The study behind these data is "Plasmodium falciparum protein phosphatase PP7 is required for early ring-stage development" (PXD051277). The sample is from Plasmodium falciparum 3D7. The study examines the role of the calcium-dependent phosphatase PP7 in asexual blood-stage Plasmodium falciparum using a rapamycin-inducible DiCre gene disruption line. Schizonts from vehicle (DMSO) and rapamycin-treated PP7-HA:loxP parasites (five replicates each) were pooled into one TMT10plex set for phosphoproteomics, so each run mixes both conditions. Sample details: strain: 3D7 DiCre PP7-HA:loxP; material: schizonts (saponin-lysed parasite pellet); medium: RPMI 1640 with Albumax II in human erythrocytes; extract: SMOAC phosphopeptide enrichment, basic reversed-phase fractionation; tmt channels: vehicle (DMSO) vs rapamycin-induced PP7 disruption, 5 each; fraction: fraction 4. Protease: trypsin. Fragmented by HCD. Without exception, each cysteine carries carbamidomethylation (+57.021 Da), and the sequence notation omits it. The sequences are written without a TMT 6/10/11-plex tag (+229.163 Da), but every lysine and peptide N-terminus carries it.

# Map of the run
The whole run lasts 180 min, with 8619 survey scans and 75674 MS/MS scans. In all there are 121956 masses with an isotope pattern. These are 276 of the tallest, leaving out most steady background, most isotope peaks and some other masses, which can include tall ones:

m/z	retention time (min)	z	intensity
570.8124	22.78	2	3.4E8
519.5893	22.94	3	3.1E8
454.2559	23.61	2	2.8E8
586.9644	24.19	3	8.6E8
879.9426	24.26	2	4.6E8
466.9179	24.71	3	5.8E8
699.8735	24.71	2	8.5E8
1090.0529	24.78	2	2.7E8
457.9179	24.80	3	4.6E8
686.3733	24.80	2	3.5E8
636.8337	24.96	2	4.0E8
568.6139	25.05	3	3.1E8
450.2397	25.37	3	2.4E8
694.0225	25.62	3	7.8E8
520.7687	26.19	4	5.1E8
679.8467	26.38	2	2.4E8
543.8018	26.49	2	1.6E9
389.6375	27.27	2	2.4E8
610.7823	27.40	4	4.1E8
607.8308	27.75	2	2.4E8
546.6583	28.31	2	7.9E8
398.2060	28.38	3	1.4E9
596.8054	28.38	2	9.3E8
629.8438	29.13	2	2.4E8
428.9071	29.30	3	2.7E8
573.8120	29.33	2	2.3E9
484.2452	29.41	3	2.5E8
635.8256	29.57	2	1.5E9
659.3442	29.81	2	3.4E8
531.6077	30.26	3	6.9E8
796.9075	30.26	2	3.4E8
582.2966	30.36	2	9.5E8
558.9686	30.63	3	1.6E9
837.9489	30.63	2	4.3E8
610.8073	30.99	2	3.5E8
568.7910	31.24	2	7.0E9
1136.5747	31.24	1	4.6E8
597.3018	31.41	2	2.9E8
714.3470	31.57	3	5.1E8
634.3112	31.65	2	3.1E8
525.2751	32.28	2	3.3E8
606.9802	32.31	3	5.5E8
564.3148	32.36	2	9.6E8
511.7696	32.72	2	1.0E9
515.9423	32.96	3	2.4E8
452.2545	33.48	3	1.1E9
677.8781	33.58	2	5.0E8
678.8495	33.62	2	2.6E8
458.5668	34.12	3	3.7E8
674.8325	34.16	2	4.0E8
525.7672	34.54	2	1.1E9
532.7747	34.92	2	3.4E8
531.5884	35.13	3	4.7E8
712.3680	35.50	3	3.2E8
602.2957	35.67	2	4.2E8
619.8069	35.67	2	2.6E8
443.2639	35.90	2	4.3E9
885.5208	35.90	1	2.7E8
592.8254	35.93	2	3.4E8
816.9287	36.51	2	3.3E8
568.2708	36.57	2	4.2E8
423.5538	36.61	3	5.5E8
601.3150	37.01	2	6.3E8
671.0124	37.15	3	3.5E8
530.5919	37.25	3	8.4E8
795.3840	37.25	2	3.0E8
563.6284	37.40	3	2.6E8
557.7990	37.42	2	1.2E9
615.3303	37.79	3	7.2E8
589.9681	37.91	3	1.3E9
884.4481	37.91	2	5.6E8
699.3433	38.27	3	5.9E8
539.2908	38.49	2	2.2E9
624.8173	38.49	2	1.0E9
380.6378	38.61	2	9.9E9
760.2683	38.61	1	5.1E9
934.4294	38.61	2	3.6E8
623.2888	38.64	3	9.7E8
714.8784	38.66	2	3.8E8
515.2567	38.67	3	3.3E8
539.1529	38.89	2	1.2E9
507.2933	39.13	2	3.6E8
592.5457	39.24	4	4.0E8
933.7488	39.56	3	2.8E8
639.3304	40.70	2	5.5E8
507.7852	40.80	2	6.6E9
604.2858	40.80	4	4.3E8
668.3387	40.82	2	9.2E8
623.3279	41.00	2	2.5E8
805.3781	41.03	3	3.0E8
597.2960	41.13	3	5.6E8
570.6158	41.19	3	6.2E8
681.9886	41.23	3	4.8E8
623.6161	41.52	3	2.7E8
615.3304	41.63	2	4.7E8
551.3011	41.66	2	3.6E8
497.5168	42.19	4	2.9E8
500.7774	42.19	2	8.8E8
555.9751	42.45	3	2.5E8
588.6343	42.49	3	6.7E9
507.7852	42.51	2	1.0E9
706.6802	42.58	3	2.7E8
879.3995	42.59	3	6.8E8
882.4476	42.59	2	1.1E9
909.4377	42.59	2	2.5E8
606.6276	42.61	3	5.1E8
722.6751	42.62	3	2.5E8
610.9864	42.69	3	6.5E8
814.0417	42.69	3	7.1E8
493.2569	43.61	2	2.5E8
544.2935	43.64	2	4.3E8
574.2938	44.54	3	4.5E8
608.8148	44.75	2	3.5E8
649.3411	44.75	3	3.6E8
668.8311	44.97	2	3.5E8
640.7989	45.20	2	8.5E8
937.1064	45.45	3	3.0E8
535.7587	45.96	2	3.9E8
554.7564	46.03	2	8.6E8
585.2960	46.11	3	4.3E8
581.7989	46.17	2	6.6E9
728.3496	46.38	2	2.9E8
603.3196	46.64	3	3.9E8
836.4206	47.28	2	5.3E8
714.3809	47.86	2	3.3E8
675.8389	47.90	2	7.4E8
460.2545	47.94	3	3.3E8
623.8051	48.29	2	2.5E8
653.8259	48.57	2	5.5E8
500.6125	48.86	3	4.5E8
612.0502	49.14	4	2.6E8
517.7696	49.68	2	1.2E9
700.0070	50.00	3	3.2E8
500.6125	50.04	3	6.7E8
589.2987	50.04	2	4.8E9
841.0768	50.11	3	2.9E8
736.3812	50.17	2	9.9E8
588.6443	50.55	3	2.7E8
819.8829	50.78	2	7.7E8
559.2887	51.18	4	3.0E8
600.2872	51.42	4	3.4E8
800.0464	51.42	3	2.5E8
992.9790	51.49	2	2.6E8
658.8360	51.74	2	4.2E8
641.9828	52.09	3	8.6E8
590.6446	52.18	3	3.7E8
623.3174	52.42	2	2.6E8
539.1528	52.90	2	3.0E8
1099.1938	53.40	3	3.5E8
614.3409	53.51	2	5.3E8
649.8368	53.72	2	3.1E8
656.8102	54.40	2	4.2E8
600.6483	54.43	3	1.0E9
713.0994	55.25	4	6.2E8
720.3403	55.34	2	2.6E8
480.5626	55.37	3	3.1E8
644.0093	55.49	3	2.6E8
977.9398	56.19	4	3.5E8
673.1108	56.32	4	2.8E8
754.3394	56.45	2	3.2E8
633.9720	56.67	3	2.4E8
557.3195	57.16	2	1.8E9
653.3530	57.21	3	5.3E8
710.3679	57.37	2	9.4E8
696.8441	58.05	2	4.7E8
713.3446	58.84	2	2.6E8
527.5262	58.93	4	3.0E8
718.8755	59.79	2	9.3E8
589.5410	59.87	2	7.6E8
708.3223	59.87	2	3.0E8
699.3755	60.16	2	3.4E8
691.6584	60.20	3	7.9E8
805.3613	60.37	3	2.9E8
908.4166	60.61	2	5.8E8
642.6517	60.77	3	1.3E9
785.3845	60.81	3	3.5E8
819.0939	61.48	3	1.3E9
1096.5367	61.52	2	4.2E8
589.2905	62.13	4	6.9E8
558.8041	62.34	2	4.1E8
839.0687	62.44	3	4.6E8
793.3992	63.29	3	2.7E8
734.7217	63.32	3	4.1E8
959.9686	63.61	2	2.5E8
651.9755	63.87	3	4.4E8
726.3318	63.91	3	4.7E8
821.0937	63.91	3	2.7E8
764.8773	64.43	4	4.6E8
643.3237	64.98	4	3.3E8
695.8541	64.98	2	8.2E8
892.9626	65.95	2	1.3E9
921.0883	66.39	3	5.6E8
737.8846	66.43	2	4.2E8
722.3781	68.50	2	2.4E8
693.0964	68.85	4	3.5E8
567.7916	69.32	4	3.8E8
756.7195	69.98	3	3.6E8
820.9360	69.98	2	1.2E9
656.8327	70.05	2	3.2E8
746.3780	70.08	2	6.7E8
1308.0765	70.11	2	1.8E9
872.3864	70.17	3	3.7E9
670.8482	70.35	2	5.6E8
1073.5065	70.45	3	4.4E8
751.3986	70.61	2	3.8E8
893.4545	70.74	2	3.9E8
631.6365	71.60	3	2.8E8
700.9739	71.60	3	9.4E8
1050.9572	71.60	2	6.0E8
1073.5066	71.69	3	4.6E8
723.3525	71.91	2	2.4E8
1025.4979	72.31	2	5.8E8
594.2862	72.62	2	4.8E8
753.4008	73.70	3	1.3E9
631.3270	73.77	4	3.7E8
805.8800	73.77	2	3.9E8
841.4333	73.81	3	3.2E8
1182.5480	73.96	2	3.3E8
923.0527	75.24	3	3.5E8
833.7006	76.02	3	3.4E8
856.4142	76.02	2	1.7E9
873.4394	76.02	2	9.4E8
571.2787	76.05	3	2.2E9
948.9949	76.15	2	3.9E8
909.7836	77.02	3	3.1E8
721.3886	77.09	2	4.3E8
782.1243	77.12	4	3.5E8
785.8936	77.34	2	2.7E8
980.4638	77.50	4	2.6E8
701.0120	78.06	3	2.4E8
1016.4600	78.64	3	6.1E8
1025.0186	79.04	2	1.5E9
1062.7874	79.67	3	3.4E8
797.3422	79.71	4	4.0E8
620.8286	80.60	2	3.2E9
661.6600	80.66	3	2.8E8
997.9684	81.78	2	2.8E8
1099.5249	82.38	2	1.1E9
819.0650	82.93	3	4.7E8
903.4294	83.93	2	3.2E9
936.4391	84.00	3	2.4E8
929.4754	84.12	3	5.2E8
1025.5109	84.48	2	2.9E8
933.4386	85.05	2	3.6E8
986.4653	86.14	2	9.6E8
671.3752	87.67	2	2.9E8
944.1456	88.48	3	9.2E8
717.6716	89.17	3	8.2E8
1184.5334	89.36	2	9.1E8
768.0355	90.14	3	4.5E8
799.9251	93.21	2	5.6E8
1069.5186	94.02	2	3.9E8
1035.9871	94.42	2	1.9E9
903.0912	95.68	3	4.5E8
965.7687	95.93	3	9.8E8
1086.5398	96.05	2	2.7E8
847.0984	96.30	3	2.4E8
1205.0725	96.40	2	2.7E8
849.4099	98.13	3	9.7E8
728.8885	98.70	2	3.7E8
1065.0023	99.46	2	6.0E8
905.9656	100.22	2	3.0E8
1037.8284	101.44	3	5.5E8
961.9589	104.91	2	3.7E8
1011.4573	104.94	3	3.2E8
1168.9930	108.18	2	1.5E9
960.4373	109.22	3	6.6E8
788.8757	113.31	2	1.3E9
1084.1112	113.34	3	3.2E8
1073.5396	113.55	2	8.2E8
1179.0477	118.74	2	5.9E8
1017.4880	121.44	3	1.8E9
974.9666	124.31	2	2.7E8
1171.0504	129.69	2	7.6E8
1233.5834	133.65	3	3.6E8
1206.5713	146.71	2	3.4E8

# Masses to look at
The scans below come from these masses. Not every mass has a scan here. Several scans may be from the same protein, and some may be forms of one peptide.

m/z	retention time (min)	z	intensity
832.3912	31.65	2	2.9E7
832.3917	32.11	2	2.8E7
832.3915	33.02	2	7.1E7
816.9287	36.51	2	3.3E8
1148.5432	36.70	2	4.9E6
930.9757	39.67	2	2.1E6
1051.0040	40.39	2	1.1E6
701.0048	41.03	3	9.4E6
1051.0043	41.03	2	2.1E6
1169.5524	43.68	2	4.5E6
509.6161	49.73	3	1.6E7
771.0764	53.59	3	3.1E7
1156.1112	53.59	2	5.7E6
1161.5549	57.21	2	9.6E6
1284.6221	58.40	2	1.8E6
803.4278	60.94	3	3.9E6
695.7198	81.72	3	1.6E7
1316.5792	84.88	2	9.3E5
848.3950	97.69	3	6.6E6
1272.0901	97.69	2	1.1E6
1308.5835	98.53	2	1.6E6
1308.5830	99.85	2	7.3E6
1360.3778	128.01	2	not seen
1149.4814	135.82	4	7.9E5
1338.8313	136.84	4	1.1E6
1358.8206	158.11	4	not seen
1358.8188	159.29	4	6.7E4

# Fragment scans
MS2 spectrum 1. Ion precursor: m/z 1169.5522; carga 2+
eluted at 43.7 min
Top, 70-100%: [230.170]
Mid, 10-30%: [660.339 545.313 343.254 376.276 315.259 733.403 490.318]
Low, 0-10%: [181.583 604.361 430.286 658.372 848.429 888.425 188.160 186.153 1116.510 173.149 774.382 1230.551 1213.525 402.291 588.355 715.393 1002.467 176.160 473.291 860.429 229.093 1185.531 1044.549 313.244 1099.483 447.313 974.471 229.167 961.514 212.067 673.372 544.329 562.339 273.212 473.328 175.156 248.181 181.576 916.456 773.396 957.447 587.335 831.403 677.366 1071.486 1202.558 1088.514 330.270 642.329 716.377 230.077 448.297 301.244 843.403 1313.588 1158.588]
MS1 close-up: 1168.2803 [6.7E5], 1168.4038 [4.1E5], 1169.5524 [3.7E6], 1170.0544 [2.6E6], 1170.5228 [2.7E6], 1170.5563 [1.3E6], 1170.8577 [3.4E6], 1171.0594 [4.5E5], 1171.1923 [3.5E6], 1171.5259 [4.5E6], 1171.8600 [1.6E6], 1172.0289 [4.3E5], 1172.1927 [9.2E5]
Sequences that fit: {"LSDDNNNNNM(+15.99)IDENNK": "secure, 99%"}
Source protein: Myosin-specific chaperone UNC, putative (PF3D7_1420200, Q8ILP8)
Explained peaks: 376.276 is y1 | 490.318 is y2 | 604.361 is y3 | 733.403 is y4 | 848.429 is y5 | 961.514 is y6 | 343.254 is b1 | 430.286 is b2 | 545.313 is b3 | 660.339 is b4 | 774.382 is b5 | 888.425 is b6 | 1002.467 is b7 | 1116.510 is b8 | 1230.551 is b9 | 473.291 is y2-NH3 | 587.335 is y3-NH3 | 715.393 is y4-H2O | 716.377 is y4-NH3 | 831.403 is y5-NH3 | 1044.549 is y7-CH4SO | 1158.588 is y8-CH4SO | 642.329 is b4-H2O | 1099.483 is b8-NH3 | 1213.525 is b9-NH3 | 1313.588 is b10-CH4SO | 315.259 is a1 | 402.291 is a2 | 860.429 is a6 | 974.471 is a7 | 1088.514 is a8 | 1202.558 is a9 | 229.093 is internal NN | 230.077 is internal DN | 230.170 is cleaved tag

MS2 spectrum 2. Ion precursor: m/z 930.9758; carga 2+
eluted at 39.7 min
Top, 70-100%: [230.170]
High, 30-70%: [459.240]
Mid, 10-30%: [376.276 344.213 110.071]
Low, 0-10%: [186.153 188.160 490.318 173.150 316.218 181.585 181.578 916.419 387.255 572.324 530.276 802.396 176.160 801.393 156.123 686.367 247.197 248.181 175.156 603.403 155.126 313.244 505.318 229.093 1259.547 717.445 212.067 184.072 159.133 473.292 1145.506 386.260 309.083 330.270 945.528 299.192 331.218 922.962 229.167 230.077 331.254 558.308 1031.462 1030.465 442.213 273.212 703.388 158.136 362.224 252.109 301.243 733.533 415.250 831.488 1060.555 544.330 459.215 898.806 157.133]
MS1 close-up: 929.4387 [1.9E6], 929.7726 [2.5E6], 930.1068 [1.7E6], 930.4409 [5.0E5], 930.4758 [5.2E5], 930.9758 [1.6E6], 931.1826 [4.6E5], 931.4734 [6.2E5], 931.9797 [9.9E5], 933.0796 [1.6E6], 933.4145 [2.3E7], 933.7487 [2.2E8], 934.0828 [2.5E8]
Sequences that fit: {"NDINDDNNNLNK": "secure, 99%"}
Source protein: Elongation factor Ts, mitochondrial (PF3D7_1442800, Q8IL43)
Explained peaks: 376.276 is y1 | 490.318 is y2 | 603.403 is y3 | 717.445 is y4 | 831.488 is y5 | 945.528 is y6 | 1060.555 is y7 | 344.213 is b1 | 459.240 is b2 | 572.324 is b3 | 686.367 is b4 | 801.393 is b5 | 916.419 is b6 | 1030.465 is b7 | 473.292 is y2-NH3 | 442.213 is b2-NH3 | 316.218 is a1 | 544.330 is a3 | 230.170 is cleaved tag | 1031.462 is b7 isotope

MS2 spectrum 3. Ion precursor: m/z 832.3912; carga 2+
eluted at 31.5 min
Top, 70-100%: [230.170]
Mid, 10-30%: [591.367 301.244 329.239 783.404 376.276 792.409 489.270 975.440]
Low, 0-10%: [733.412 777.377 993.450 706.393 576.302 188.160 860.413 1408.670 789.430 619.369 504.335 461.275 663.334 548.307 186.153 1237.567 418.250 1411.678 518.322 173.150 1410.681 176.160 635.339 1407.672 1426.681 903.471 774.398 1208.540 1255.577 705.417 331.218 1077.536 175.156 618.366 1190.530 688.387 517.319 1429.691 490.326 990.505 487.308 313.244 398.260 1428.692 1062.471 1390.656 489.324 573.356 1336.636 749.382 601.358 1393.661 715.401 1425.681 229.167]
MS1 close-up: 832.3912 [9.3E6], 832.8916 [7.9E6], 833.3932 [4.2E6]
Sequences that fit: {"VCSSNT(+79.97)DSQK": "secure, 98%"}
Source protein: Uncharacterized protein (PF3D7_0821400, Q8IB48)
Explained peaks: 376.276 is y1 | 504.335 is y2 | 591.367 is y3 | 706.393 is y4 | 329.239 is b1 | 489.270 is b2 | 576.302 is b3 | 663.334 is b4 | 777.377 is b5 | 487.308 is y2-NH3 | 573.356 is y3-H2O | 688.387 is y4-H2O | 789.430 is y5-H3PO4 | 903.471 is y6-H3PO4 | 990.505 is y7-H3PO4 | 1077.536 is y8-H3PO4 | 1237.567 is y9-H3PO4 | 860.413 is b6-H3PO4 | 975.440 is b7-H3PO4 | 1062.471 is b8-H3PO4 | 1190.530 is b9-H3PO4 | 301.244 is a1 | 461.275 is a2 | 548.307 is a3 | 635.339 is a4 | 749.382 is a5 | 783.404 is p-H3PO4++ | 230.170 is cleaved tag

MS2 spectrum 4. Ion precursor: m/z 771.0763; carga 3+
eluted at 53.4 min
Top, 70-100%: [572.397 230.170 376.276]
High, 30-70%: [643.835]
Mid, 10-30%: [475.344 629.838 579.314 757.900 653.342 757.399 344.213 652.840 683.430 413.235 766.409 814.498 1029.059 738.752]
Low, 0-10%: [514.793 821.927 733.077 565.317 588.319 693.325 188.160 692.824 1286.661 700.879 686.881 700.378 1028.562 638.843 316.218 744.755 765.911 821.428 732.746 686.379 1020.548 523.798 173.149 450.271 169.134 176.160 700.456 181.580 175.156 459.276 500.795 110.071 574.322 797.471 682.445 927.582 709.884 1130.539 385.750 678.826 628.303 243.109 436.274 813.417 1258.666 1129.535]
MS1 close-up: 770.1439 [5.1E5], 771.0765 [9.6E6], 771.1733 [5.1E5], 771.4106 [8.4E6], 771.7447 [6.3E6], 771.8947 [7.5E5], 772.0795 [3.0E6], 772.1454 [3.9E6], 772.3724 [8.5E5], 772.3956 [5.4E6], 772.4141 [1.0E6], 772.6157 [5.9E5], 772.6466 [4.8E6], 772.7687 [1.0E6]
Sequences that fit: {"NS(+79.97)KEEEEINQPVK": "secure, 99%"}
Source protein: Uncharacterized protein (PF3D7_0821400, Q8IB48)
Explained peaks: 376.276 is y1 | 475.344 is y2 | 572.397 is y3 | 700.456 is y4 | 814.498 is y5 | 927.582 is y6 | 344.213 is b1 | 628.303 is b6++ | 692.824 is b7++ | 682.445 is y4-H2O | 683.430 is y4-NH3 | 797.471 is y5-NH3 | 413.235 is b2-H3PO4 | 385.750 is b3-H3PO4++ | 450.271 is b4-H3PO4++ | 514.793 is b5-H3PO4++ | 579.314 is b6-H3PO4++ | 1286.661 is b7-H3PO4 | 643.835 is b7-H3PO4++ | 700.378 is b8-H3PO4++ | 757.399 is b9-H3PO4++ | 821.428 is b10-H3PO4++ | 316.218 is a1 | 243.109 is internal NQ | 230.170 is cleaved tag | 693.325 is b7++ isotope | 700.879 is b8-H3PO4++ isotope | 757.900 is b9-H3PO4++ isotope | 821.927 is b10-H3PO4++ isotope

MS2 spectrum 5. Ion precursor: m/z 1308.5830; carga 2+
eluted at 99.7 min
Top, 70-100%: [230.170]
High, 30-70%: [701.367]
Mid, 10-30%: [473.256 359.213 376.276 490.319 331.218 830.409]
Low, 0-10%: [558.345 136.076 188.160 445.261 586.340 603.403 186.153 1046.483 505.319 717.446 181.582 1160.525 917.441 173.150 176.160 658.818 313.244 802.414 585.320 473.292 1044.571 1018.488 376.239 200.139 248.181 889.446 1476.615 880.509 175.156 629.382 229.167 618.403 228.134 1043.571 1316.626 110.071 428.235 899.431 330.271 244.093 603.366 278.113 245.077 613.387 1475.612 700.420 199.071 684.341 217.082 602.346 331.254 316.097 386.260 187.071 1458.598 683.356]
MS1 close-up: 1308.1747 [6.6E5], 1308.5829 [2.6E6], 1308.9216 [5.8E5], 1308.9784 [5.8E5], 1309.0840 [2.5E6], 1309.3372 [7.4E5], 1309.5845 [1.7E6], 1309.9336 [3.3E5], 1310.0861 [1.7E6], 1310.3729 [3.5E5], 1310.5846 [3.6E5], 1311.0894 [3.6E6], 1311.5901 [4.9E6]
Sequences that fit: {"ENLDESENMS(+79.97)DYYNINK": "secure, 98%"}
Source protein: Cleavage and polyadenylation specificity factor subunit 2 (PF3D7_0819000, Q8IB25)
Explained peaks: 376.276 is y1 | 490.319 is y2 | 603.403 is y3 | 717.446 is y4 | 880.509 is y5 | 1043.571 is y6 | 359.213 is b1 | 473.256 is b2 | 586.340 is b3 | 701.367 is b4 | 830.409 is b5 | 917.441 is b6 | 1046.483 is b7 | 1160.525 is b8 | 473.292 is y2-NH3 | 700.420 is y4-NH3 | 683.356 is b4-H2O | 684.341 is b4-NH3 | 899.431 is b6-H2O | 1475.612 is b11-H3PO4 | 331.218 is a1 | 445.261 is a2 | 558.345 is a3 | 802.414 is a5 | 889.446 is a6 | 1018.488 is a7 | 199.071 is internal ES-H2O | 200.139 is internal NL-CO | 217.082 is internal ES | 228.134 is internal NL | 244.093 is internal EN | 245.077 is internal DE | 278.113 is internal YN | 136.076 is immonium Y | 230.170 is cleaved tag | 1476.615 is b11-H3PO4 isotope

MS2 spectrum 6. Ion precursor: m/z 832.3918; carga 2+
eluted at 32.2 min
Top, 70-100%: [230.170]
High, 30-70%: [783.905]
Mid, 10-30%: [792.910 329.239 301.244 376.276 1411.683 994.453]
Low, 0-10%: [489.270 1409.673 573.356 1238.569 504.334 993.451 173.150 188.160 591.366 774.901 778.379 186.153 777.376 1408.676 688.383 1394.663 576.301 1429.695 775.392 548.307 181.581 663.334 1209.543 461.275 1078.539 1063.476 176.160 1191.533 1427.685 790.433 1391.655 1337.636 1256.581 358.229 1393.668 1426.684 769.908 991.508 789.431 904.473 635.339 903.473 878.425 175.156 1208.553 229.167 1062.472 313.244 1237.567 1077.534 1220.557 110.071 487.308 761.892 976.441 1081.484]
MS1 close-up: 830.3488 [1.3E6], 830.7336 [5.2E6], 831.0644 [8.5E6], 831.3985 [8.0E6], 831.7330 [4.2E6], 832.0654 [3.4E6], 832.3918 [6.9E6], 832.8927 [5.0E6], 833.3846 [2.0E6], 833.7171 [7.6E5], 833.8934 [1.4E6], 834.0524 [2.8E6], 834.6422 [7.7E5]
Same precursor as scan 3. A modification may sit on another residue here, which would move the fragments between the two sites. The peaks in common include scan 3's b1, b2, b3, b4, b5, y1 and y2.
Sequences that fit: {"VCSSNTDS(+79.97)QK": "secure, 99%"}
Source protein: Uncharacterized protein (PF3D7_0821400, Q8IB48)
Explained peaks: 376.276 is y1 | 504.334 is y2 | 329.239 is b1 | 489.270 is b2 | 576.301 is b3 | 663.334 is b4 | 777.376 is b5 | 878.425 is b6 | 993.451 is b7 | 487.308 is y2-NH3 | 573.356 is y3-H3PO4 | 688.383 is y4-H3PO4 | 789.431 is y5-H3PO4 | 903.473 is y6-H3PO4 | 1077.534 is y8-H3PO4 | 1237.567 is y9-H3PO4 | 1062.472 is b8-H3PO4 | 301.244 is a1 | 461.275 is a2 | 548.307 is a3 | 635.339 is a4 | 230.170 is cleaved tag | 904.473 is y6-H3PO4 isotope

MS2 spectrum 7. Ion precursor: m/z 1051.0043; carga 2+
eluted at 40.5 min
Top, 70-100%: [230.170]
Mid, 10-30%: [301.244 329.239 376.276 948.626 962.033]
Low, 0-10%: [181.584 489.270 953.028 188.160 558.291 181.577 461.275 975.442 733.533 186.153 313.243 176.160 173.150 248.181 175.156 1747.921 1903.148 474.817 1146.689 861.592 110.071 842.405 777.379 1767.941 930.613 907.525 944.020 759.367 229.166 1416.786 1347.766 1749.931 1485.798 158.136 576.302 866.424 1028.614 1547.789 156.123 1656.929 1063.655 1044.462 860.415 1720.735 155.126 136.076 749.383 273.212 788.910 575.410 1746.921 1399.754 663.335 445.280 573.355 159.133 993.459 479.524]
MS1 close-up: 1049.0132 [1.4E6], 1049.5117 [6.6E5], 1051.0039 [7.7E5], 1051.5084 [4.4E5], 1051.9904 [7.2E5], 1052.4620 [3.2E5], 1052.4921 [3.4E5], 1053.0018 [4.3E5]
Sequences that fit: {"VCS(+79.97)SNT(+79.97)DSQKK": "uncertain, 45%", "VCSSNT(+79.97)DS(+79.97)QKK": "outside chance, 25%", "VCSS(+79.97)NT(+79.97)DSQKK": "outside chance, 15%", "VCS(+79.97)SNTDS(+79.97)QKK": "outside chance, 5%"}
The site of the modification is ambiguous.
Source protein: Uncharacterized protein (PF3D7_0821400, Q8IB48)
Explained peaks for the first candidate: 376.276 is y1 | 733.533 is y2 | 861.592 is y3 | 948.626 is y4 | 1063.655 is y5 | 329.239 is b1 | 489.270 is b2 | 930.613 is y4-H2O | 1146.689 is y6-H3PO4 | 1347.766 is y8-H3PO4 | 558.291 is b3-H3PO4 | 759.367 is b5-H3PO4 | 301.244 is a1 | 461.275 is a2 | 573.355 is internal SQK | 230.170 is cleaved tag

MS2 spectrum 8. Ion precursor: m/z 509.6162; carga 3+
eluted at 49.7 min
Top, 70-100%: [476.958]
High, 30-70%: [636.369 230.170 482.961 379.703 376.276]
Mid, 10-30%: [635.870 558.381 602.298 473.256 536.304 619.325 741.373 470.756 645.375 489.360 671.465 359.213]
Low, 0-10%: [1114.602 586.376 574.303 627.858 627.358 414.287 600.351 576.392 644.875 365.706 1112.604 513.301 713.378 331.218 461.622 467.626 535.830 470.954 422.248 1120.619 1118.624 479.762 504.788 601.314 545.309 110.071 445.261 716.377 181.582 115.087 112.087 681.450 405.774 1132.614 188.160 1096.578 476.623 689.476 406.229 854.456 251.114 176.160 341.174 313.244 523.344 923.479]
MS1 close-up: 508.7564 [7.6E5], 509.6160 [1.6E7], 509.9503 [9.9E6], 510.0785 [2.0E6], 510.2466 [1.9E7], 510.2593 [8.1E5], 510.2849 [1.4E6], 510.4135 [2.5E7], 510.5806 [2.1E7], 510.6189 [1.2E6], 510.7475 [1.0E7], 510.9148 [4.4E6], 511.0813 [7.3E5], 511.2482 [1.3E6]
Sequences that fit: {"ENERIS(+79.97)LK": "secure, 99%"}
Source protein: Cleavage and polyadenylation specificity factor subunit 2 (PF3D7_0819000, Q8IB25)
Explained peaks: 376.276 is y1 | 489.360 is y2 | 359.213 is b1 | 473.256 is b2 | 602.298 is b3 | 379.703 is b4++ | 558.381 is y3-H3PO4 | 671.465 is y4-H3PO4 | 414.287 is y5-H3PO4++ | 535.830 is y7-H3PO4++ | 741.373 is b4-NH3 | 854.456 is b5-NH3 | 470.756 is b6-H3PO4++ | 331.218 is a1 | 445.261 is a2 | 574.303 is a3 | 476.958 is p-H3PO4+++ | 112.087 is immonium R-NH3 | 230.170 is cleaved tag

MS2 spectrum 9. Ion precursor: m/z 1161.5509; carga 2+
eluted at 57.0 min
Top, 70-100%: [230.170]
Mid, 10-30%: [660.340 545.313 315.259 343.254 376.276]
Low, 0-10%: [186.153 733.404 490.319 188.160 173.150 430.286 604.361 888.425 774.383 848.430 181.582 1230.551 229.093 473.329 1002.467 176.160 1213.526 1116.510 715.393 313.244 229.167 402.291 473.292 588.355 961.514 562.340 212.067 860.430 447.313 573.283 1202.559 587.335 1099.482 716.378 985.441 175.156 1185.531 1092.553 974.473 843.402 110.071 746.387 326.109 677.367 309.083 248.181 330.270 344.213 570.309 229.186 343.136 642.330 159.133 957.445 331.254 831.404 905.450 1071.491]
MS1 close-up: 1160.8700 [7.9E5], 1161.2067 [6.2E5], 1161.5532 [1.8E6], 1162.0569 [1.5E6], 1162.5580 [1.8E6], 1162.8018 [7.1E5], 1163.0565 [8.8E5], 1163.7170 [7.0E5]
Relative to scan 1, this peptide measures about 16.00 Da lighter. Recurring here: scan 1's b8, b9, y1, y2, y3, y4, y5 and y6.
Sequences that fit: {"LSDDNNNNNMIDENNK": "secure, 99%"}
Source protein: Myosin-specific chaperone UNC, putative (PF3D7_1420200, Q8ILP8)
Explained peaks: 376.276 is y1 | 490.319 is y2 | 604.361 is y3 | 733.404 is y4 | 848.430 is y5 | 961.514 is y6 | 1092.553 is y7 | 343.254 is b1 | 430.286 is b2 | 545.313 is b3 | 660.340 is b4 | 774.383 is b5 | 888.425 is b6 | 1002.467 is b7 | 1116.510 is b8 | 1230.551 is b9 | 473.292 is y2-NH3 | 587.335 is y3-NH3 | 715.393 is y4-H2O | 716.378 is y4-NH3 | 831.404 is y5-NH3 | 642.330 is b4-H2O | 985.441 is b7-NH3 | 1099.482 is b8-NH3 | 1213.526 is b9-NH3 | 315.259 is a1 | 402.291 is a2 | 746.387 is a5 | 860.430 is a6 | 974.473 is a7 | 1202.559 is a9 | 229.093 is internal NN | 343.136 is internal NNN | 230.170 is cleaved tag

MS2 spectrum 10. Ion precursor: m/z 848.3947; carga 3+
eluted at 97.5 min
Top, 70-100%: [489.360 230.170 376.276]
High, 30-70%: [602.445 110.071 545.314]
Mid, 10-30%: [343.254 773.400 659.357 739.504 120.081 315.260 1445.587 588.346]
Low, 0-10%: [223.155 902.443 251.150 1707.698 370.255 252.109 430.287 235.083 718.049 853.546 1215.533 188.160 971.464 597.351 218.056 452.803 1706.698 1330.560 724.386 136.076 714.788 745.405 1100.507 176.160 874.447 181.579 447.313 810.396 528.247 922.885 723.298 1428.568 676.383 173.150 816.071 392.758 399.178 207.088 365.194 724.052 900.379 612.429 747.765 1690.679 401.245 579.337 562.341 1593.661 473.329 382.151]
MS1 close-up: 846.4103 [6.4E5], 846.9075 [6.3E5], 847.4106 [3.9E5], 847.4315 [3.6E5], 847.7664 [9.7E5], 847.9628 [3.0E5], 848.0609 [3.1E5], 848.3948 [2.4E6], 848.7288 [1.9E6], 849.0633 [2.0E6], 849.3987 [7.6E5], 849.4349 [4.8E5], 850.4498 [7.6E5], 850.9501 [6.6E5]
Sequences that fit: {"LSDNNES(+79.97)EDDDFNHLIK": "secure, 99%"}
Source protein: Cleavage and polyadenylation specificity factor subunit 2 (PF3D7_0819000, Q8IB25)
Explained peaks: 376.276 is y1 | 489.360 is y2 | 602.445 is y3 | 739.504 is y4 | 370.255 is y4++ | 853.546 is y5 | 343.254 is b1 | 430.287 is b2 | 545.314 is b3 | 659.357 is b4 | 773.400 is b5 | 902.443 is b6 | 971.464 is b7-H3PO4 | 1100.507 is b8-H3PO4 | 1215.533 is b9-H3PO4 | 1330.560 is b10-H3PO4 | 1445.587 is b11-H3PO4 | 1706.698 is b13-H3PO4 | 315.260 is a1 | 745.405 is a5 | 874.447 is a6 | 223.155 is internal HL-CO | 251.150 is internal HL | 252.109 is internal NH | 365.194 is internal NHL | 399.178 is internal FNH | 110.071 is immonium H | 120.081 is immonium F | 230.170 is cleaved tag | 1707.698 is b13-H3PO4 isotope

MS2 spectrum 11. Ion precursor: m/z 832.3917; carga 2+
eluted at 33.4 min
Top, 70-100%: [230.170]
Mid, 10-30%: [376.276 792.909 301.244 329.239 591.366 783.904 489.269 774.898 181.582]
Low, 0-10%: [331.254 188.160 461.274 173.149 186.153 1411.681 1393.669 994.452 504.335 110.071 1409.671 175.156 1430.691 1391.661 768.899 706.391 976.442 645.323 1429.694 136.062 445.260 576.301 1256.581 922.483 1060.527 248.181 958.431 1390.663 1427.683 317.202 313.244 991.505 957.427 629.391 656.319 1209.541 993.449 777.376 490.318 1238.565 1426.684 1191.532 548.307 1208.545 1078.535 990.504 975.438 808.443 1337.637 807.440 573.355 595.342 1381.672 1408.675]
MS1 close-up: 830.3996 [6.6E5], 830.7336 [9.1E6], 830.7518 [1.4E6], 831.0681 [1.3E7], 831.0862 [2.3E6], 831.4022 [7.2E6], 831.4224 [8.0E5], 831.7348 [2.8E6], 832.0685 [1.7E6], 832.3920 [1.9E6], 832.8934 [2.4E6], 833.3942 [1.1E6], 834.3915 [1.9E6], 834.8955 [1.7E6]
The same precursor as scan 6. A modification may sit on another residue here, which would move the fragments between the two sites. Shared peaks include scan 6's b1, b2, b3, y1 and y2.
Sequences that fit: {"VCSS(+79.97)NTDSQK": "favoured, 80%", "VCSSNT(+79.97)DSQK": "outside chance, 20%"}
The site of the modification is ambiguous.
Source protein: Uncharacterized protein (PF3D7_0821400, Q8IB48)
Explained peaks for the first candidate: 376.276 is y1 | 504.335 is y2 | 591.366 is y3 | 706.391 is y4 | 807.440 is y5 | 329.239 is b1 | 489.269 is b2 | 576.301 is b3 | 573.355 is y3-H2O | 990.504 is y7-H3PO4 | 645.323 is b4-H3PO4 | 975.438 is b7-H3PO4 | 301.244 is a1 | 461.274 is a2 | 548.307 is a3 | 230.170 is cleaved tag

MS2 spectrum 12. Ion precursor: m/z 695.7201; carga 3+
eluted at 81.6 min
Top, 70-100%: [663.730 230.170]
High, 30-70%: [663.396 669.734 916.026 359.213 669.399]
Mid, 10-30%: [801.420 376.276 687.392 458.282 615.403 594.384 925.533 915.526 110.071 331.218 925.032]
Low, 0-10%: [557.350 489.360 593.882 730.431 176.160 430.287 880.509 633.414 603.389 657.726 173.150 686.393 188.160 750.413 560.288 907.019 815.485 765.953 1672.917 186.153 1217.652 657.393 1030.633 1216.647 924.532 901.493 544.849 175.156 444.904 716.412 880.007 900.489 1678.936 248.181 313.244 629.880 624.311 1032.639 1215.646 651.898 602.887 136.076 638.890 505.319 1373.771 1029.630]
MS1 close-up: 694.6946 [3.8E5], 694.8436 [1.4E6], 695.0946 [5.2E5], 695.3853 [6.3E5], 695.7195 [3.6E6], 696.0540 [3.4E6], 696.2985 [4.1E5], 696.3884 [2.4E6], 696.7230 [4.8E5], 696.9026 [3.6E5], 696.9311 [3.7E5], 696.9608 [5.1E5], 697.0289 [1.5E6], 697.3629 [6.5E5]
Sequences that fit: {"EVVEDVKDGS(+79.97)LK": "secure, 99%"}
Source protein: Cleavage and polyadenylation specificity factor subunit 2 (PF3D7_0819000, Q8IB25)
Explained peaks: 376.276 is y1 | 489.360 is y2 | 359.213 is b1 | 458.282 is b2 | 557.350 is b3 | 686.393 is b4 | 801.420 is b5 | 900.489 is b6 | 615.403 is y4-H3PO4 | 730.431 is y5-H3PO4 | 593.882 is y7-H3PO4++ | 331.218 is a1 | 430.287 is a2 | 687.392 is internal DVKD | 230.170 is cleaved tag | 901.493 is b6 isotope

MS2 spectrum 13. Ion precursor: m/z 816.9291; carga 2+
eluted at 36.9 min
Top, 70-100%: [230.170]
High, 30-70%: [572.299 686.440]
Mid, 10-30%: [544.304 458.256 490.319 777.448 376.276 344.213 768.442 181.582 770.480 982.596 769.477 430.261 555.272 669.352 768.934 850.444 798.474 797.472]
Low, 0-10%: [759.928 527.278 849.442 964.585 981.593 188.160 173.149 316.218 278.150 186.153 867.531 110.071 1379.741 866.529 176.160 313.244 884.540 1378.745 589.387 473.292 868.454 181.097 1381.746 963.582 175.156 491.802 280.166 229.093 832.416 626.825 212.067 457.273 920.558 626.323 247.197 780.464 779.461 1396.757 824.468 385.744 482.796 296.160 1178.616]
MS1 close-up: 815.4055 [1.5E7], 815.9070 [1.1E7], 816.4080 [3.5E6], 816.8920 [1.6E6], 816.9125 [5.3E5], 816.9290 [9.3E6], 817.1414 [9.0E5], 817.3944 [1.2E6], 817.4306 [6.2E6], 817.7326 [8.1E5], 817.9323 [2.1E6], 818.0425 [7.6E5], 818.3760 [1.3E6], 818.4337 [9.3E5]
Sequences that fit: {"NNNPPT(+79.97)PVNK": "secure, 99%"}
Source protein: Uncharacterized protein (PF3D7_0821400, Q8IB48)
Explained peaks: 376.276 is y1 | 490.319 is y2 | 589.387 is y3 | 686.440 is y4 | 344.213 is b1 | 458.256 is b2 | 572.299 is b3 | 669.352 is b4 | 473.292 is y2-NH3 | 769.477 is y5-H3PO4 | 866.529 is y6-H3PO4 | 963.582 is y7-H3PO4 | 555.272 is b3-NH3 | 849.442 is b6-H3PO4 | 316.218 is a1 | 430.261 is a2 | 544.304 is a3 | 229.093 is internal NN | 230.170 is cleaved tag

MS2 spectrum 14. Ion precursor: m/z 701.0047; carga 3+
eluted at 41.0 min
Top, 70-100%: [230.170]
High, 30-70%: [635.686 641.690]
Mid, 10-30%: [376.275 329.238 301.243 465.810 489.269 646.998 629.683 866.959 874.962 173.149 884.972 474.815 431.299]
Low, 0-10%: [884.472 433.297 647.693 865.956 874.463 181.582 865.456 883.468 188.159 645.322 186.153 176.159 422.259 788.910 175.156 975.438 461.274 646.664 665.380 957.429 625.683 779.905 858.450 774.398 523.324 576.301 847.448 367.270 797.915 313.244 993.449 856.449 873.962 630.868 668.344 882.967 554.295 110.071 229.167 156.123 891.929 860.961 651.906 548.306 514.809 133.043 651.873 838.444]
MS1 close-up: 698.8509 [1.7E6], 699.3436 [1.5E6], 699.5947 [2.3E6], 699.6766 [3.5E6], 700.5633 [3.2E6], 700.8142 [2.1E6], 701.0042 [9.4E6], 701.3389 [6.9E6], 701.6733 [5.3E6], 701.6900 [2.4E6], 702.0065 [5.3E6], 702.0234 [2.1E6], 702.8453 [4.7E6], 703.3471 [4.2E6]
Compared with scan 6, this peptide measures about 437.22 Da heavier. The peaks in common include that scan's b1, b2, b3 and y1.
Sequences that fit: {"VCSS(+79.97)NTDS(+79.97)QKK": "probable, 85%", "VCSSNT(+79.97)DS(+79.97)QKK": "outside chance, 10%"}
The site of the modification is ambiguous.
Source protein: Uncharacterized protein (PF3D7_0821400, Q8IB48)
Explained peaks for the first candidate: 376.275 is y1 | 367.270 is y2++ | 431.299 is y3++ | 329.238 is b1 | 489.269 is b2 | 576.301 is b3 | 465.810 is y4-H3PO4++ | 523.324 is y5-H3PO4++ | 630.868 is y7-H3PO4++ | 645.322 is b4-H3PO4 | 975.438 is b7-H3PO4 | 301.243 is a1 | 461.274 is a2 | 548.306 is a3 | 668.344 is p-H3PO4+++ | 133.043 is immonium C(cam) | 230.170 is cleaved tag

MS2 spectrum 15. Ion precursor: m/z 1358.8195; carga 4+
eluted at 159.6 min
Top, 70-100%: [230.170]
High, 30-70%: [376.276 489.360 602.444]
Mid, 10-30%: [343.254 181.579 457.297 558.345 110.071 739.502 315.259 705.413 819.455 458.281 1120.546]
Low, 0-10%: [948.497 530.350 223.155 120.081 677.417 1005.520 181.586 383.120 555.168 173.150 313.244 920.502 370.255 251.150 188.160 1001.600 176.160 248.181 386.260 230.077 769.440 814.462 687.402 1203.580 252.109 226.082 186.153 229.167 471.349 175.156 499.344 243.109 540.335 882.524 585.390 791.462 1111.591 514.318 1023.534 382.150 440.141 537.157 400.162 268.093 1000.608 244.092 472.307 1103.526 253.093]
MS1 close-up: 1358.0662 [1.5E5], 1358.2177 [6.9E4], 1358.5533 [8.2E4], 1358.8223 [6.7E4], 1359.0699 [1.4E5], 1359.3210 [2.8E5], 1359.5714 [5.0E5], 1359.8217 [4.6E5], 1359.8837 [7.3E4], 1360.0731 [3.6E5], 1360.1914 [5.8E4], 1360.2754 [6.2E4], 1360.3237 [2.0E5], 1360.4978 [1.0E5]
Against scan 10, this peptide measures about 2889.09 Da heavier. Shared peaks include that scan's b1, y1, y2, y3, y4 and y4++.
Sequences that fit: {"INTFNEGDT(+79.97)S(+79.97)DDGDNQINDINKLS(+79.97)DNNES(+79.97)EDDDFNHLIK": "favoured, 75%"}
Source protein: Cleavage and polyadenylation specificity factor subunit 2 (PF3D7_0819000, Q8IB25), if the peptide is right
Explained peaks: 376.276 is y1 | 489.360 is y2 | 602.444 is y3 | 739.502 is y4 | 370.255 is y4++ | 1000.608 is y6 | 343.254 is b1 | 457.297 is b2 | 558.345 is b3 | 705.413 is b4 | 819.455 is b5 | 948.497 is b6 | 1005.520 is b7 | 1120.546 is b8 | 471.349 is y2-H2O | 540.335 is b3-H2O | 687.402 is b4-H2O | 1103.526 is b8-NH3 | 1203.580 is b9-H3PO4 | 315.259 is a1 | 530.350 is a3 | 677.417 is a4 | 791.462 is a5 | 920.502 is a6 | 223.155 is internal HL-CO | 226.082 is internal NE-H2O | 230.077 is internal DN | 243.109 is internal NQ | 244.092 is internal NE | 251.150 is internal HL | 252.109 is internal NH | 472.307 is internal NK | 585.390 is internal INK | 110.071 is immonium H | 120.081 is immonium F | 230.170 is cleaved tag

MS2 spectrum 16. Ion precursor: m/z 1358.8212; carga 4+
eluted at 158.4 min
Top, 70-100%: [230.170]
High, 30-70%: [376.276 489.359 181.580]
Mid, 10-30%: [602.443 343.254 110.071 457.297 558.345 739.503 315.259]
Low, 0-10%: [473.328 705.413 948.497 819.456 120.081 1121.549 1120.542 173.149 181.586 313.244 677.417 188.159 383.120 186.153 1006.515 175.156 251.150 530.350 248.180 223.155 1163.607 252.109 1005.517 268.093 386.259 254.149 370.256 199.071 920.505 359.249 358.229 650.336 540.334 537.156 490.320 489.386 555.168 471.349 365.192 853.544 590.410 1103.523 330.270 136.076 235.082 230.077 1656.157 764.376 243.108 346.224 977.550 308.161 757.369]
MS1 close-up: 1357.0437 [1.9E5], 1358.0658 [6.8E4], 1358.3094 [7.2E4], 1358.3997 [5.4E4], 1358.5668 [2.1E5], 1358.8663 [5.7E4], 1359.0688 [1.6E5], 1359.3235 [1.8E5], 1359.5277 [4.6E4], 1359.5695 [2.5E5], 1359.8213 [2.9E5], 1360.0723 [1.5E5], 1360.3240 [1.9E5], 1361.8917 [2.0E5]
Compared with scan 10, the neutral mass is about 2889.09 Da heavier. Shared peaks include scan 10's b1, y1, y2, y3, y4, y4++ and y5.
Sequences that fit: {"INTFNEGDT(+79.97)S(+79.97)DDGDNQINDINKLS(+79.97)DNNES(+79.97)EDDDFNHLIK": "favoured, 65%"}
Source protein: Cleavage and polyadenylation specificity factor subunit 2 (PF3D7_0819000, Q8IB25), if the peptide is right
Explained peaks: 376.276 is y1 | 489.359 is y2 | 602.443 is y3 | 739.503 is y4 | 370.256 is y4++ | 853.544 is y5 | 343.254 is b1 | 457.297 is b2 | 558.345 is b3 | 705.413 is b4 | 819.456 is b5 | 948.497 is b6 | 1005.517 is b7 | 1120.542 is b8 | 359.249 is y1-NH3 | 471.349 is y2-H2O | 540.334 is b3-H2O | 1103.523 is b8-NH3 | 315.259 is a1 | 530.350 is a3 | 677.417 is a4 | 920.505 is a6 | 223.155 is internal HL-CO | 230.077 is internal DN | 243.108 is internal NQ | 251.150 is internal HL | 252.109 is internal NH | 365.192 is internal NHL | 110.071 is immonium H | 120.081 is immonium F | 230.170 is cleaved tag | 1121.549 is b8 isotope

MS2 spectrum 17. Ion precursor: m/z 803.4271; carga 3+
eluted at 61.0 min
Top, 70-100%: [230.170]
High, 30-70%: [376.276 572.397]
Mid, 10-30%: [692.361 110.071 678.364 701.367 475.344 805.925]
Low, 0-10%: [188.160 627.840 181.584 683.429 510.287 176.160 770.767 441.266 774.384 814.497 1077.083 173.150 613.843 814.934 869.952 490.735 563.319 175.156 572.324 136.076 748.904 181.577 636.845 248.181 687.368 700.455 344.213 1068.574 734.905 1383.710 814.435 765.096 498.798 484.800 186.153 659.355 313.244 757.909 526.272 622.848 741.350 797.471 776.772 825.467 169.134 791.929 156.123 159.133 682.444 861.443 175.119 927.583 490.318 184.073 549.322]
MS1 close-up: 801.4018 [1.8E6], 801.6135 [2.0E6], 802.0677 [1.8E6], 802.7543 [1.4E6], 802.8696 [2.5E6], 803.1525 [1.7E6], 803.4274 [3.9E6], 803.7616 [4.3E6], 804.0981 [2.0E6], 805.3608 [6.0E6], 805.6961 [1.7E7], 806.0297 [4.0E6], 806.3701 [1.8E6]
Relative to scan 4, this peptide measures about 97.05 Da heavier. The peaks in common include that scan's y1, y2, y3, y4, y5 and y6. Moved by the same mass, divided by the ion's charge: scan 4's b1 to 441.266 (b2 here), b7++ to 741.350 (b8++ here).
Sequences that fit: {"PNS(+79.97)KEEEEINQPVK": "secure, 99%"}
Source protein: Uncharacterized protein (PF3D7_0821400, Q8IB48)
Explained peaks: 376.276 is y1 | 475.344 is y2 | 572.397 is y3 | 700.455 is y4 | 814.497 is y5 | 927.583 is y6 | 441.266 is b2 | 741.350 is b8++ | 682.444 is y4-H2O | 683.429 is y4-NH3 | 797.471 is y5-NH3 | 510.287 is b3-H3PO4 | 498.798 is b5-H3PO4++ | 563.319 is b6-H3PO4++ | 627.840 is b7-H3PO4++ | 1383.710 is b8-H3PO4 | 692.361 is b8-H3PO4++ | 748.904 is b9-H3PO4++ | 805.925 is b10-H3PO4++ | 869.952 is b11-H3PO4++ | 770.767 is p-H3PO4+++ | 230.170 is cleaved tag

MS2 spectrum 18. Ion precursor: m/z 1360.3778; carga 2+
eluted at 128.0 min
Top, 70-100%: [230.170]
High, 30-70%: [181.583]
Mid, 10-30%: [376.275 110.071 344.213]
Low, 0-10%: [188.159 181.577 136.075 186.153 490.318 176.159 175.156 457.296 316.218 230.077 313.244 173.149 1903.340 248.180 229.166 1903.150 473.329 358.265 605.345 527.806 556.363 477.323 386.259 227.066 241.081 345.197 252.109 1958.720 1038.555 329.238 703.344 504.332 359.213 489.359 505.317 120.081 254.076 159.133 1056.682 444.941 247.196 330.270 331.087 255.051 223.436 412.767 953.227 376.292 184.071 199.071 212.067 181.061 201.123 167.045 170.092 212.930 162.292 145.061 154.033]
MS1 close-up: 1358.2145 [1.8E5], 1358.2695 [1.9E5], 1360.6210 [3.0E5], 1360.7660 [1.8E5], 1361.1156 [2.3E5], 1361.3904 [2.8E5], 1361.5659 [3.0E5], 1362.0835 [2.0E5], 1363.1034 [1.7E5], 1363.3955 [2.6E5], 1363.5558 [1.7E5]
Sequences that fit: unassigned

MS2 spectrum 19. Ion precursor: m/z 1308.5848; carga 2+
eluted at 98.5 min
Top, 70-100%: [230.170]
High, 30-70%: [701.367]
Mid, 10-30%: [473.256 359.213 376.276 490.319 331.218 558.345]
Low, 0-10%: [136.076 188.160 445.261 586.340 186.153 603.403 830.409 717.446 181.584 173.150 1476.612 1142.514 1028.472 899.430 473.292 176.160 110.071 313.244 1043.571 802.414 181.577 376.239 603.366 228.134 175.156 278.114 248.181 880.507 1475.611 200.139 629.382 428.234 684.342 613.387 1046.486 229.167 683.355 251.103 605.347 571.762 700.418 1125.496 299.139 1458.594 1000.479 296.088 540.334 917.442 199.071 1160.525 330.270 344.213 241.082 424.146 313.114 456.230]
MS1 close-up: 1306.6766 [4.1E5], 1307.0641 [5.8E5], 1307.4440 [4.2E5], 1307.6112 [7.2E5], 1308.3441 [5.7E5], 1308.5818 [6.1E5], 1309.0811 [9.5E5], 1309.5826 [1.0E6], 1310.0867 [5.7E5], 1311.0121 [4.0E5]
Same precursor as scan 5. Recurring here: scan 5's b7, b8, y1, y2, y3, y4, y5 and y6.
Sequences that fit: {"ENLDESENMS(+79.97)DYYNINK": "probable, 95%"}
Source protein: Cleavage and polyadenylation specificity factor subunit 2 (PF3D7_0819000, Q8IB25)
Explained peaks: 376.276 is y1 | 490.319 is y2 | 603.403 is y3 | 717.446 is y4 | 880.507 is y5 | 1043.571 is y6 | 359.213 is b1 | 473.256 is b2 | 586.340 is b3 | 701.367 is b4 | 830.409 is b5 | 917.442 is b6 | 1046.486 is b7 | 1160.525 is b8 | 473.292 is y2-NH3 | 700.418 is y4-NH3 | 456.230 is b2-NH3 | 683.355 is b4-H2O | 684.342 is b4-NH3 | 899.430 is b6-H2O | 1028.472 is b7-H2O | 1142.514 is b8-H2O | 1475.611 is b11-H3PO4 | 331.218 is a1 | 445.261 is a2 | 558.345 is a3 | 802.414 is a5 | 200.139 is internal NL-CO | 228.134 is internal NL | 278.114 is internal YN | 136.076 is immonium Y | 230.170 is cleaved tag | 1476.612 is b11-H3PO4 isotope

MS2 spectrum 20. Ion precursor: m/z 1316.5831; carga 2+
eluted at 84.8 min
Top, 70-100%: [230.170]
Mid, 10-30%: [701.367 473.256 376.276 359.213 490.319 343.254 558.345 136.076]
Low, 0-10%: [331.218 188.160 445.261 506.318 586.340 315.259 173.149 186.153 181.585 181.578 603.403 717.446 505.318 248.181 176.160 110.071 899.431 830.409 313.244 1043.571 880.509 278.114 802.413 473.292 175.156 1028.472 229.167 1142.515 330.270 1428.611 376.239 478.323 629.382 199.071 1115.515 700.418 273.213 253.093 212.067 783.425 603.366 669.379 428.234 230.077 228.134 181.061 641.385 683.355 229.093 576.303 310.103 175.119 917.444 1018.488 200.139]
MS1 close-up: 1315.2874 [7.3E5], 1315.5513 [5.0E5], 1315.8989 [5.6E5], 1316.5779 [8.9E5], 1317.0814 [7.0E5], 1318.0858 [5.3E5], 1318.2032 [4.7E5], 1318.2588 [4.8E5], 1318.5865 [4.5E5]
Against scan 19, the neutral mass is about 16.00 Da heavier. Recurring here: scan 19's b5, b6, y1, y2, y3, y4, y5 and y6.
Sequences that fit: {"ENLDESENM(+15.99)S(+79.97)DYYNINK": "uncertain, 60%", "ENLDES(+79.97)ENM(+15.99)SDYYNINK": "outside chance, 35%"}
The site of the modification is ambiguous.
Source protein: Cleavage and polyadenylation specificity factor subunit 2 (PF3D7_0819000, Q8IB25)
Explained peaks for the first candidate: 376.276 is y1 | 490.319 is y2 | 603.403 is y3 | 717.446 is y4 | 880.509 is y5 | 1043.571 is y6 | 359.213 is b1 | 473.256 is b2 | 586.340 is b3 | 701.367 is b4 | 830.409 is b5 | 917.444 is b6 | 473.292 is y2-NH3 | 700.418 is y4-NH3 | 683.355 is b4-H2O | 899.431 is b6-H2O | 1028.472 is b7-H2O | 1142.515 is b8-H2O | 331.218 is a1 | 445.261 is a2 | 558.345 is a3 | 802.413 is a5 | 200.139 is internal NL-CO | 228.134 is internal NL | 278.114 is internal YN | 136.076 is immonium Y | 230.170 is cleaved tag

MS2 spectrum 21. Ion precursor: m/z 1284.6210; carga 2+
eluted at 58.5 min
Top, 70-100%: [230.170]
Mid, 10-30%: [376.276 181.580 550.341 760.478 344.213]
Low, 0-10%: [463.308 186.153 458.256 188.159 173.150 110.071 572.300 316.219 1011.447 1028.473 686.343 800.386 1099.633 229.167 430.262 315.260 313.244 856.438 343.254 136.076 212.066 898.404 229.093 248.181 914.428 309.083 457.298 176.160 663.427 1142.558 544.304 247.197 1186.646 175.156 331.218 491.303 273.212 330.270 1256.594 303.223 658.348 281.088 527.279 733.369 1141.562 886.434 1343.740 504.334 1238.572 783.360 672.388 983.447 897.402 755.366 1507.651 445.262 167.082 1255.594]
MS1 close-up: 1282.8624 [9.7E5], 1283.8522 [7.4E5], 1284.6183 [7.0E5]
Sequences that fit: {"NNNNNNNINN(+0.98)GNVS(+79.97)PLSSK at M+1": "favoured, 65%", "NNNNNNNINNGNVS(+79.97)PLSSK at M+2": "outside chance, 15%", "NNNNNNNIN(+0.98)NGNVS(+79.97)PLSSK at M+1": "outside chance, 10%"}
A deamidated peptide is hard to tell from a heavier isotope of the unmodified one.
Source protein: Myosin-specific chaperone UNC, putative (PF3D7_1420200, Q8ILP8)
Explained peaks for the first candidate: 376.276 is y1 | 463.308 is y2 | 550.341 is y3 | 663.427 is y4 | 760.478 is y5 | 344.213 is b1 | 458.256 is b2 | 572.300 is b3 | 686.343 is b4 | 800.386 is b5 | 914.428 is b6 | 1028.473 is b7 | 1141.562 is b8 | 1255.594 is b9 | 1099.633 is y9-H3PO4 | 783.360 is b5-NH3 | 897.402 is b6-NH3 | 1011.447 is b7-NH3 | 1238.572 is b9-NH3 | 316.219 is a1 | 430.262 is a2 | 544.304 is a3 | 658.348 is a4 | 886.434 is a6 | 230.170 is cleaved tag | 898.404 is b6-NH3 isotope | 1142.558 is b8 isotope | 1256.594 is b9 isotope

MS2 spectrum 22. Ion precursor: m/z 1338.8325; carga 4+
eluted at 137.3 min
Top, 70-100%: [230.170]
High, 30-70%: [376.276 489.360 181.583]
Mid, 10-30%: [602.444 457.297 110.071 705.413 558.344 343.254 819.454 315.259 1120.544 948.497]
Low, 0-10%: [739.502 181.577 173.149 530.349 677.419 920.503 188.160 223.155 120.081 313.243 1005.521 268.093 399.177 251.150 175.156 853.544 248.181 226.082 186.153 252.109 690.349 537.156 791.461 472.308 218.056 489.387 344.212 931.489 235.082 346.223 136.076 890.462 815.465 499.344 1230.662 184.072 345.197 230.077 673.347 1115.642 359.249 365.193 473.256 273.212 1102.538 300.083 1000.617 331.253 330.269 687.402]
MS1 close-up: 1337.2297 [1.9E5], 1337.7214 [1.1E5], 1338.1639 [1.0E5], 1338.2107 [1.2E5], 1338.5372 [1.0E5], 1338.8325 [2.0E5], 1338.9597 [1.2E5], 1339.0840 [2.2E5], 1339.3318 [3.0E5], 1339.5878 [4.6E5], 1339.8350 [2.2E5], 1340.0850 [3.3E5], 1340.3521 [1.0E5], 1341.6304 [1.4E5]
Sequences that fit: {"INTFNEGDTS(+79.97)DDGDNQINDINKLS(+79.97)DNNES(+79.97)EDDDFNHLIK": "outside chance, 25%", "INTFNEGDT(+79.97)S(+79.97)DDGDNQINDINKLS(+79.97)DNNESEDDDFNHLIK": "outside chance, 25%", "INTFNEGDT(+79.97)S(+79.97)DDGDNQINDINKLSDNNES(+79.97)EDDDFNHLIK": "outside chance, 20%", "INTFNEGDT(+79.97)SDDGDNQINDINKLS(+79.97)DNNES(+79.97)EDDDFNHLIK": "outside chance, 15%"}
The site of the modification is ambiguous.
Source protein: Cleavage and polyadenylation specificity factor subunit 2 (PF3D7_0819000, Q8IB25)
Explained peaks for the first candidate: 376.276 is y1 | 489.360 is y2 | 602.444 is y3 | 739.502 is y4 | 853.544 is y5 | 1000.617 is y6 | 1115.642 is y7 | 1230.662 is y8 | 673.347 is y9++ | 343.254 is b1 | 457.297 is b2 | 558.344 is b3 | 705.413 is b4 | 819.454 is b5 | 948.497 is b6 | 1005.521 is b7 | 1120.544 is b8 | 359.249 is y1-NH3 | 687.402 is b4-H2O | 1102.538 is b8-H2O | 315.259 is a1 | 530.349 is a3 | 677.419 is a4 | 791.461 is a5 | 920.503 is a6 | 223.155 is internal HL-CO | 230.077 is internal DN | 251.150 is internal HL | 252.109 is internal NH | 365.193 is internal NHL | 399.177 is internal FNH | 472.308 is internal NK | 110.071 is immonium H | 120.081 is immonium F | 230.170 is cleaved tag

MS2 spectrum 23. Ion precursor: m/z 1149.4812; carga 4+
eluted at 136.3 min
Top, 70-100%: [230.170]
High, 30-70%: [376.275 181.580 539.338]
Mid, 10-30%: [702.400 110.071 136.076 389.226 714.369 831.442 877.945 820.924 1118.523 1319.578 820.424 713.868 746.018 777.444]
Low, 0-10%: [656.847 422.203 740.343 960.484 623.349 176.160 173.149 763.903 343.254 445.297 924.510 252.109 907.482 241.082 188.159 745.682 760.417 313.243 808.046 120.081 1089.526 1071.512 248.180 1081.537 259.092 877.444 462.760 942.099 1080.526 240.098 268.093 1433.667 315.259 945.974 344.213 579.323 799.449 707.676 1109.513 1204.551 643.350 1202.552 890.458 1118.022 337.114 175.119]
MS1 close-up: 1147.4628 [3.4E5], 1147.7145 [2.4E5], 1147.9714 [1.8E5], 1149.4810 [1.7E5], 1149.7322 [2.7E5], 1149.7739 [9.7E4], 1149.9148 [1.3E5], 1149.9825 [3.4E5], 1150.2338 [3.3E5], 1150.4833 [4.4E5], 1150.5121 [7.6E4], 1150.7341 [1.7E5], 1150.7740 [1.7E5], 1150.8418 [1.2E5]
Sequences that fit: {"IYRDFPYQNVNNHNDDANS(+79.97)S(+79.97)ES(+79.97)IIDDEEEYYK": "probable, 90%"}
Source protein: Cleavage and polyadenylation specificity factor subunit 2 (PF3D7_0819000, Q8IB25)
Explained peaks: 376.275 is y1 | 539.338 is y2 | 702.400 is y3 | 831.442 is y4 | 960.484 is y5 | 1089.526 is y6 | 1204.551 is y7 | 1319.578 is y8 | 343.254 is b1 | 777.444 is b4 | 389.226 is b4++ | 924.510 is b5 | 462.760 is b5++ | 656.847 is b8++ | 713.868 is b9++ | 820.424 is b11++ | 877.444 is b12++ | 945.974 is b13++ | 1118.022 is b16++ | 745.682 is b16+++ | 1071.512 is y6-H2O | 760.417 is b4-NH3 | 907.482 is b5-NH3 | 1109.513 is b16-NH3++ | 315.259 is a1 | 241.082 is internal EE-H2O | 252.109 is internal NH | 259.092 is internal EE | 110.071 is immonium H | 120.081 is immonium F | 136.076 is immonium Y | 230.170 is cleaved tag | 714.369 is b9++ isotope | 746.018 is b16+++ isotope | 820.924 is b11++ isotope

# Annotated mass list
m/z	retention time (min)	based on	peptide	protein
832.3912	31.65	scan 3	VCSSNT(+79.97)DSQK	Uncharacterized protein (Q8IB48)
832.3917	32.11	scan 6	VCSSNTDS(+79.97)QK	Uncharacterized protein (Q8IB48)
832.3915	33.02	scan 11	VCSS(+79.97)NTDSQK (site uncertain)	Uncharacterized protein (Q8IB48)
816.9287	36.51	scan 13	NNNPPT(+79.97)PVNK	Uncharacterized protein (Q8IB48)
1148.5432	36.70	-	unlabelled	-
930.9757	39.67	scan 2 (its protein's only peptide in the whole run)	NDINDDNNNLNK	Elongation factor Ts, mitochondrial (Q8IL43) (rests on one peptide)
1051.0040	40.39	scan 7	VCS(+79.97)SNT(+79.97)DSQKK (site uncertain)	Uncharacterized protein (Q8IB48)
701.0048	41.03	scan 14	VCSS(+79.97)NTDS(+79.97)QKK (site uncertain)	Uncharacterized protein (Q8IB48)
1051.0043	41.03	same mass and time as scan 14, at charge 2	VCSS(+79.97)NTDS(+79.97)QKK (site uncertain)	Uncharacterized protein (Q8IB48)
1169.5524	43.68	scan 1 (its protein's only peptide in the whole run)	LSDDNNNNNM(+15.99)IDENNK	Myosin-specific chaperone UNC, putative (Q8ILP8) (rests on one peptide)
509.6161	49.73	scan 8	ENERIS(+79.97)LK	Cleavage and polyadenylation specificity factor subunit 2 (Q8IB25)
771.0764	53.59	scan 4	NS(+79.97)KEEEEINQPVK	Uncharacterized protein (Q8IB48)
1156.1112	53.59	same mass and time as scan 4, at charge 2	NS(+79.97)KEEEEINQPVK	Uncharacterized protein (Q8IB48)
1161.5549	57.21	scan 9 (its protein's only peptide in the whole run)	LSDDNNNNNMIDENNK	Myosin-specific chaperone UNC, putative (Q8ILP8) (rests on one peptide)
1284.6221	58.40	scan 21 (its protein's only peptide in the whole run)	NNNNNNNINN(+0.98)GNVS(+79.97)PLSSK at M+1 (uncertain)	Myosin-specific chaperone UNC, putative (Q8ILP8) (rests on one peptide)
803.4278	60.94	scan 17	PNS(+79.97)KEEEEINQPVK	Uncharacterized protein (Q8IB48)
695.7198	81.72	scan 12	EVVEDVKDGS(+79.97)LK	Cleavage and polyadenylation specificity factor subunit 2 (Q8IB25)
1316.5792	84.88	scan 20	ENLDESENM(+15.99)S(+79.97)DYYNINK (site uncertain)	Cleavage and polyadenylation specificity factor subunit 2 (Q8IB25)
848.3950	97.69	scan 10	LSDNNES(+79.97)EDDDFNHLIK	Cleavage and polyadenylation specificity factor subunit 2 (Q8IB25)
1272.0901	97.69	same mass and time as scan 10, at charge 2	LSDNNES(+79.97)EDDDFNHLIK	Cleavage and polyadenylation specificity factor subunit 2 (Q8IB25)
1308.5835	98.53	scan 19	ENLDESENMS(+79.97)DYYNINK	Cleavage and polyadenylation specificity factor subunit 2 (Q8IB25)
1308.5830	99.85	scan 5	ENLDESENMS(+79.97)DYYNINK	Cleavage and polyadenylation specificity factor subunit 2 (Q8IB25)
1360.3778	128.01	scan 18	unlabelled	-
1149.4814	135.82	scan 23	IYRDFPYQNVNNHNDDANS(+79.97)S(+79.97)ES(+79.97)IIDDEEEYYK	Cleavage and polyadenylation specificity factor subunit 2 (Q8IB25)
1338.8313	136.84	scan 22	INTFNEGDTS(+79.97)DDGDNQINDINKLS(+79.97)DNNES(+79.97)EDDDFNHLIK (site uncertain)	Cleavage and polyadenylation specificity factor subunit 2 (Q8IB25)
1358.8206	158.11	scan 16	INTFNEGDT(+79.97)S(+79.97)DDGDNQINDINKLS(+79.97)DNNES(+79.97)EDDDFNHLIK (uncertain)	Cleavage and polyadenylation specificity factor subunit 2 (Q8IB25), if the peptide is right
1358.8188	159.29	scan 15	INTFNEGDT(+79.97)S(+79.97)DDGDNQINDINKLS(+79.97)DNNES(+79.97)EDDDFNHLIK (uncertain)	Cleavage and polyadenylation specificity factor subunit 2 (Q8IB25), if the peptide is right

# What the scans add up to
- Scans 1, 9 and 21: 2 peptides of Myosin-specific chaperone UNC, putative (PF3D7_1420200, Q8ILP8). These scans cover residues 76-91 and 929-947 of its 1245 residues.
- Scans 3, 4, 6, 7, 11, 13, 14 and 17: 5 peptides of Uncharacterized protein (PF3D7_0821400, Q8IB48). These scans cover residues 17-30, 37-46 and 55-65 of its 124 residues.
- Scans 5, 8, 10, 12, 19, 20, 22 and 23: 6 peptides of Cleavage and polyadenylation specificity factor subunit 2 (PF3D7_0819000, Q8IB25). These scans cover residues 28-35, 649-687, 701-732, 734-745 and 880-896 of its 1313 residues. Scans 15 and 16 may belong here too.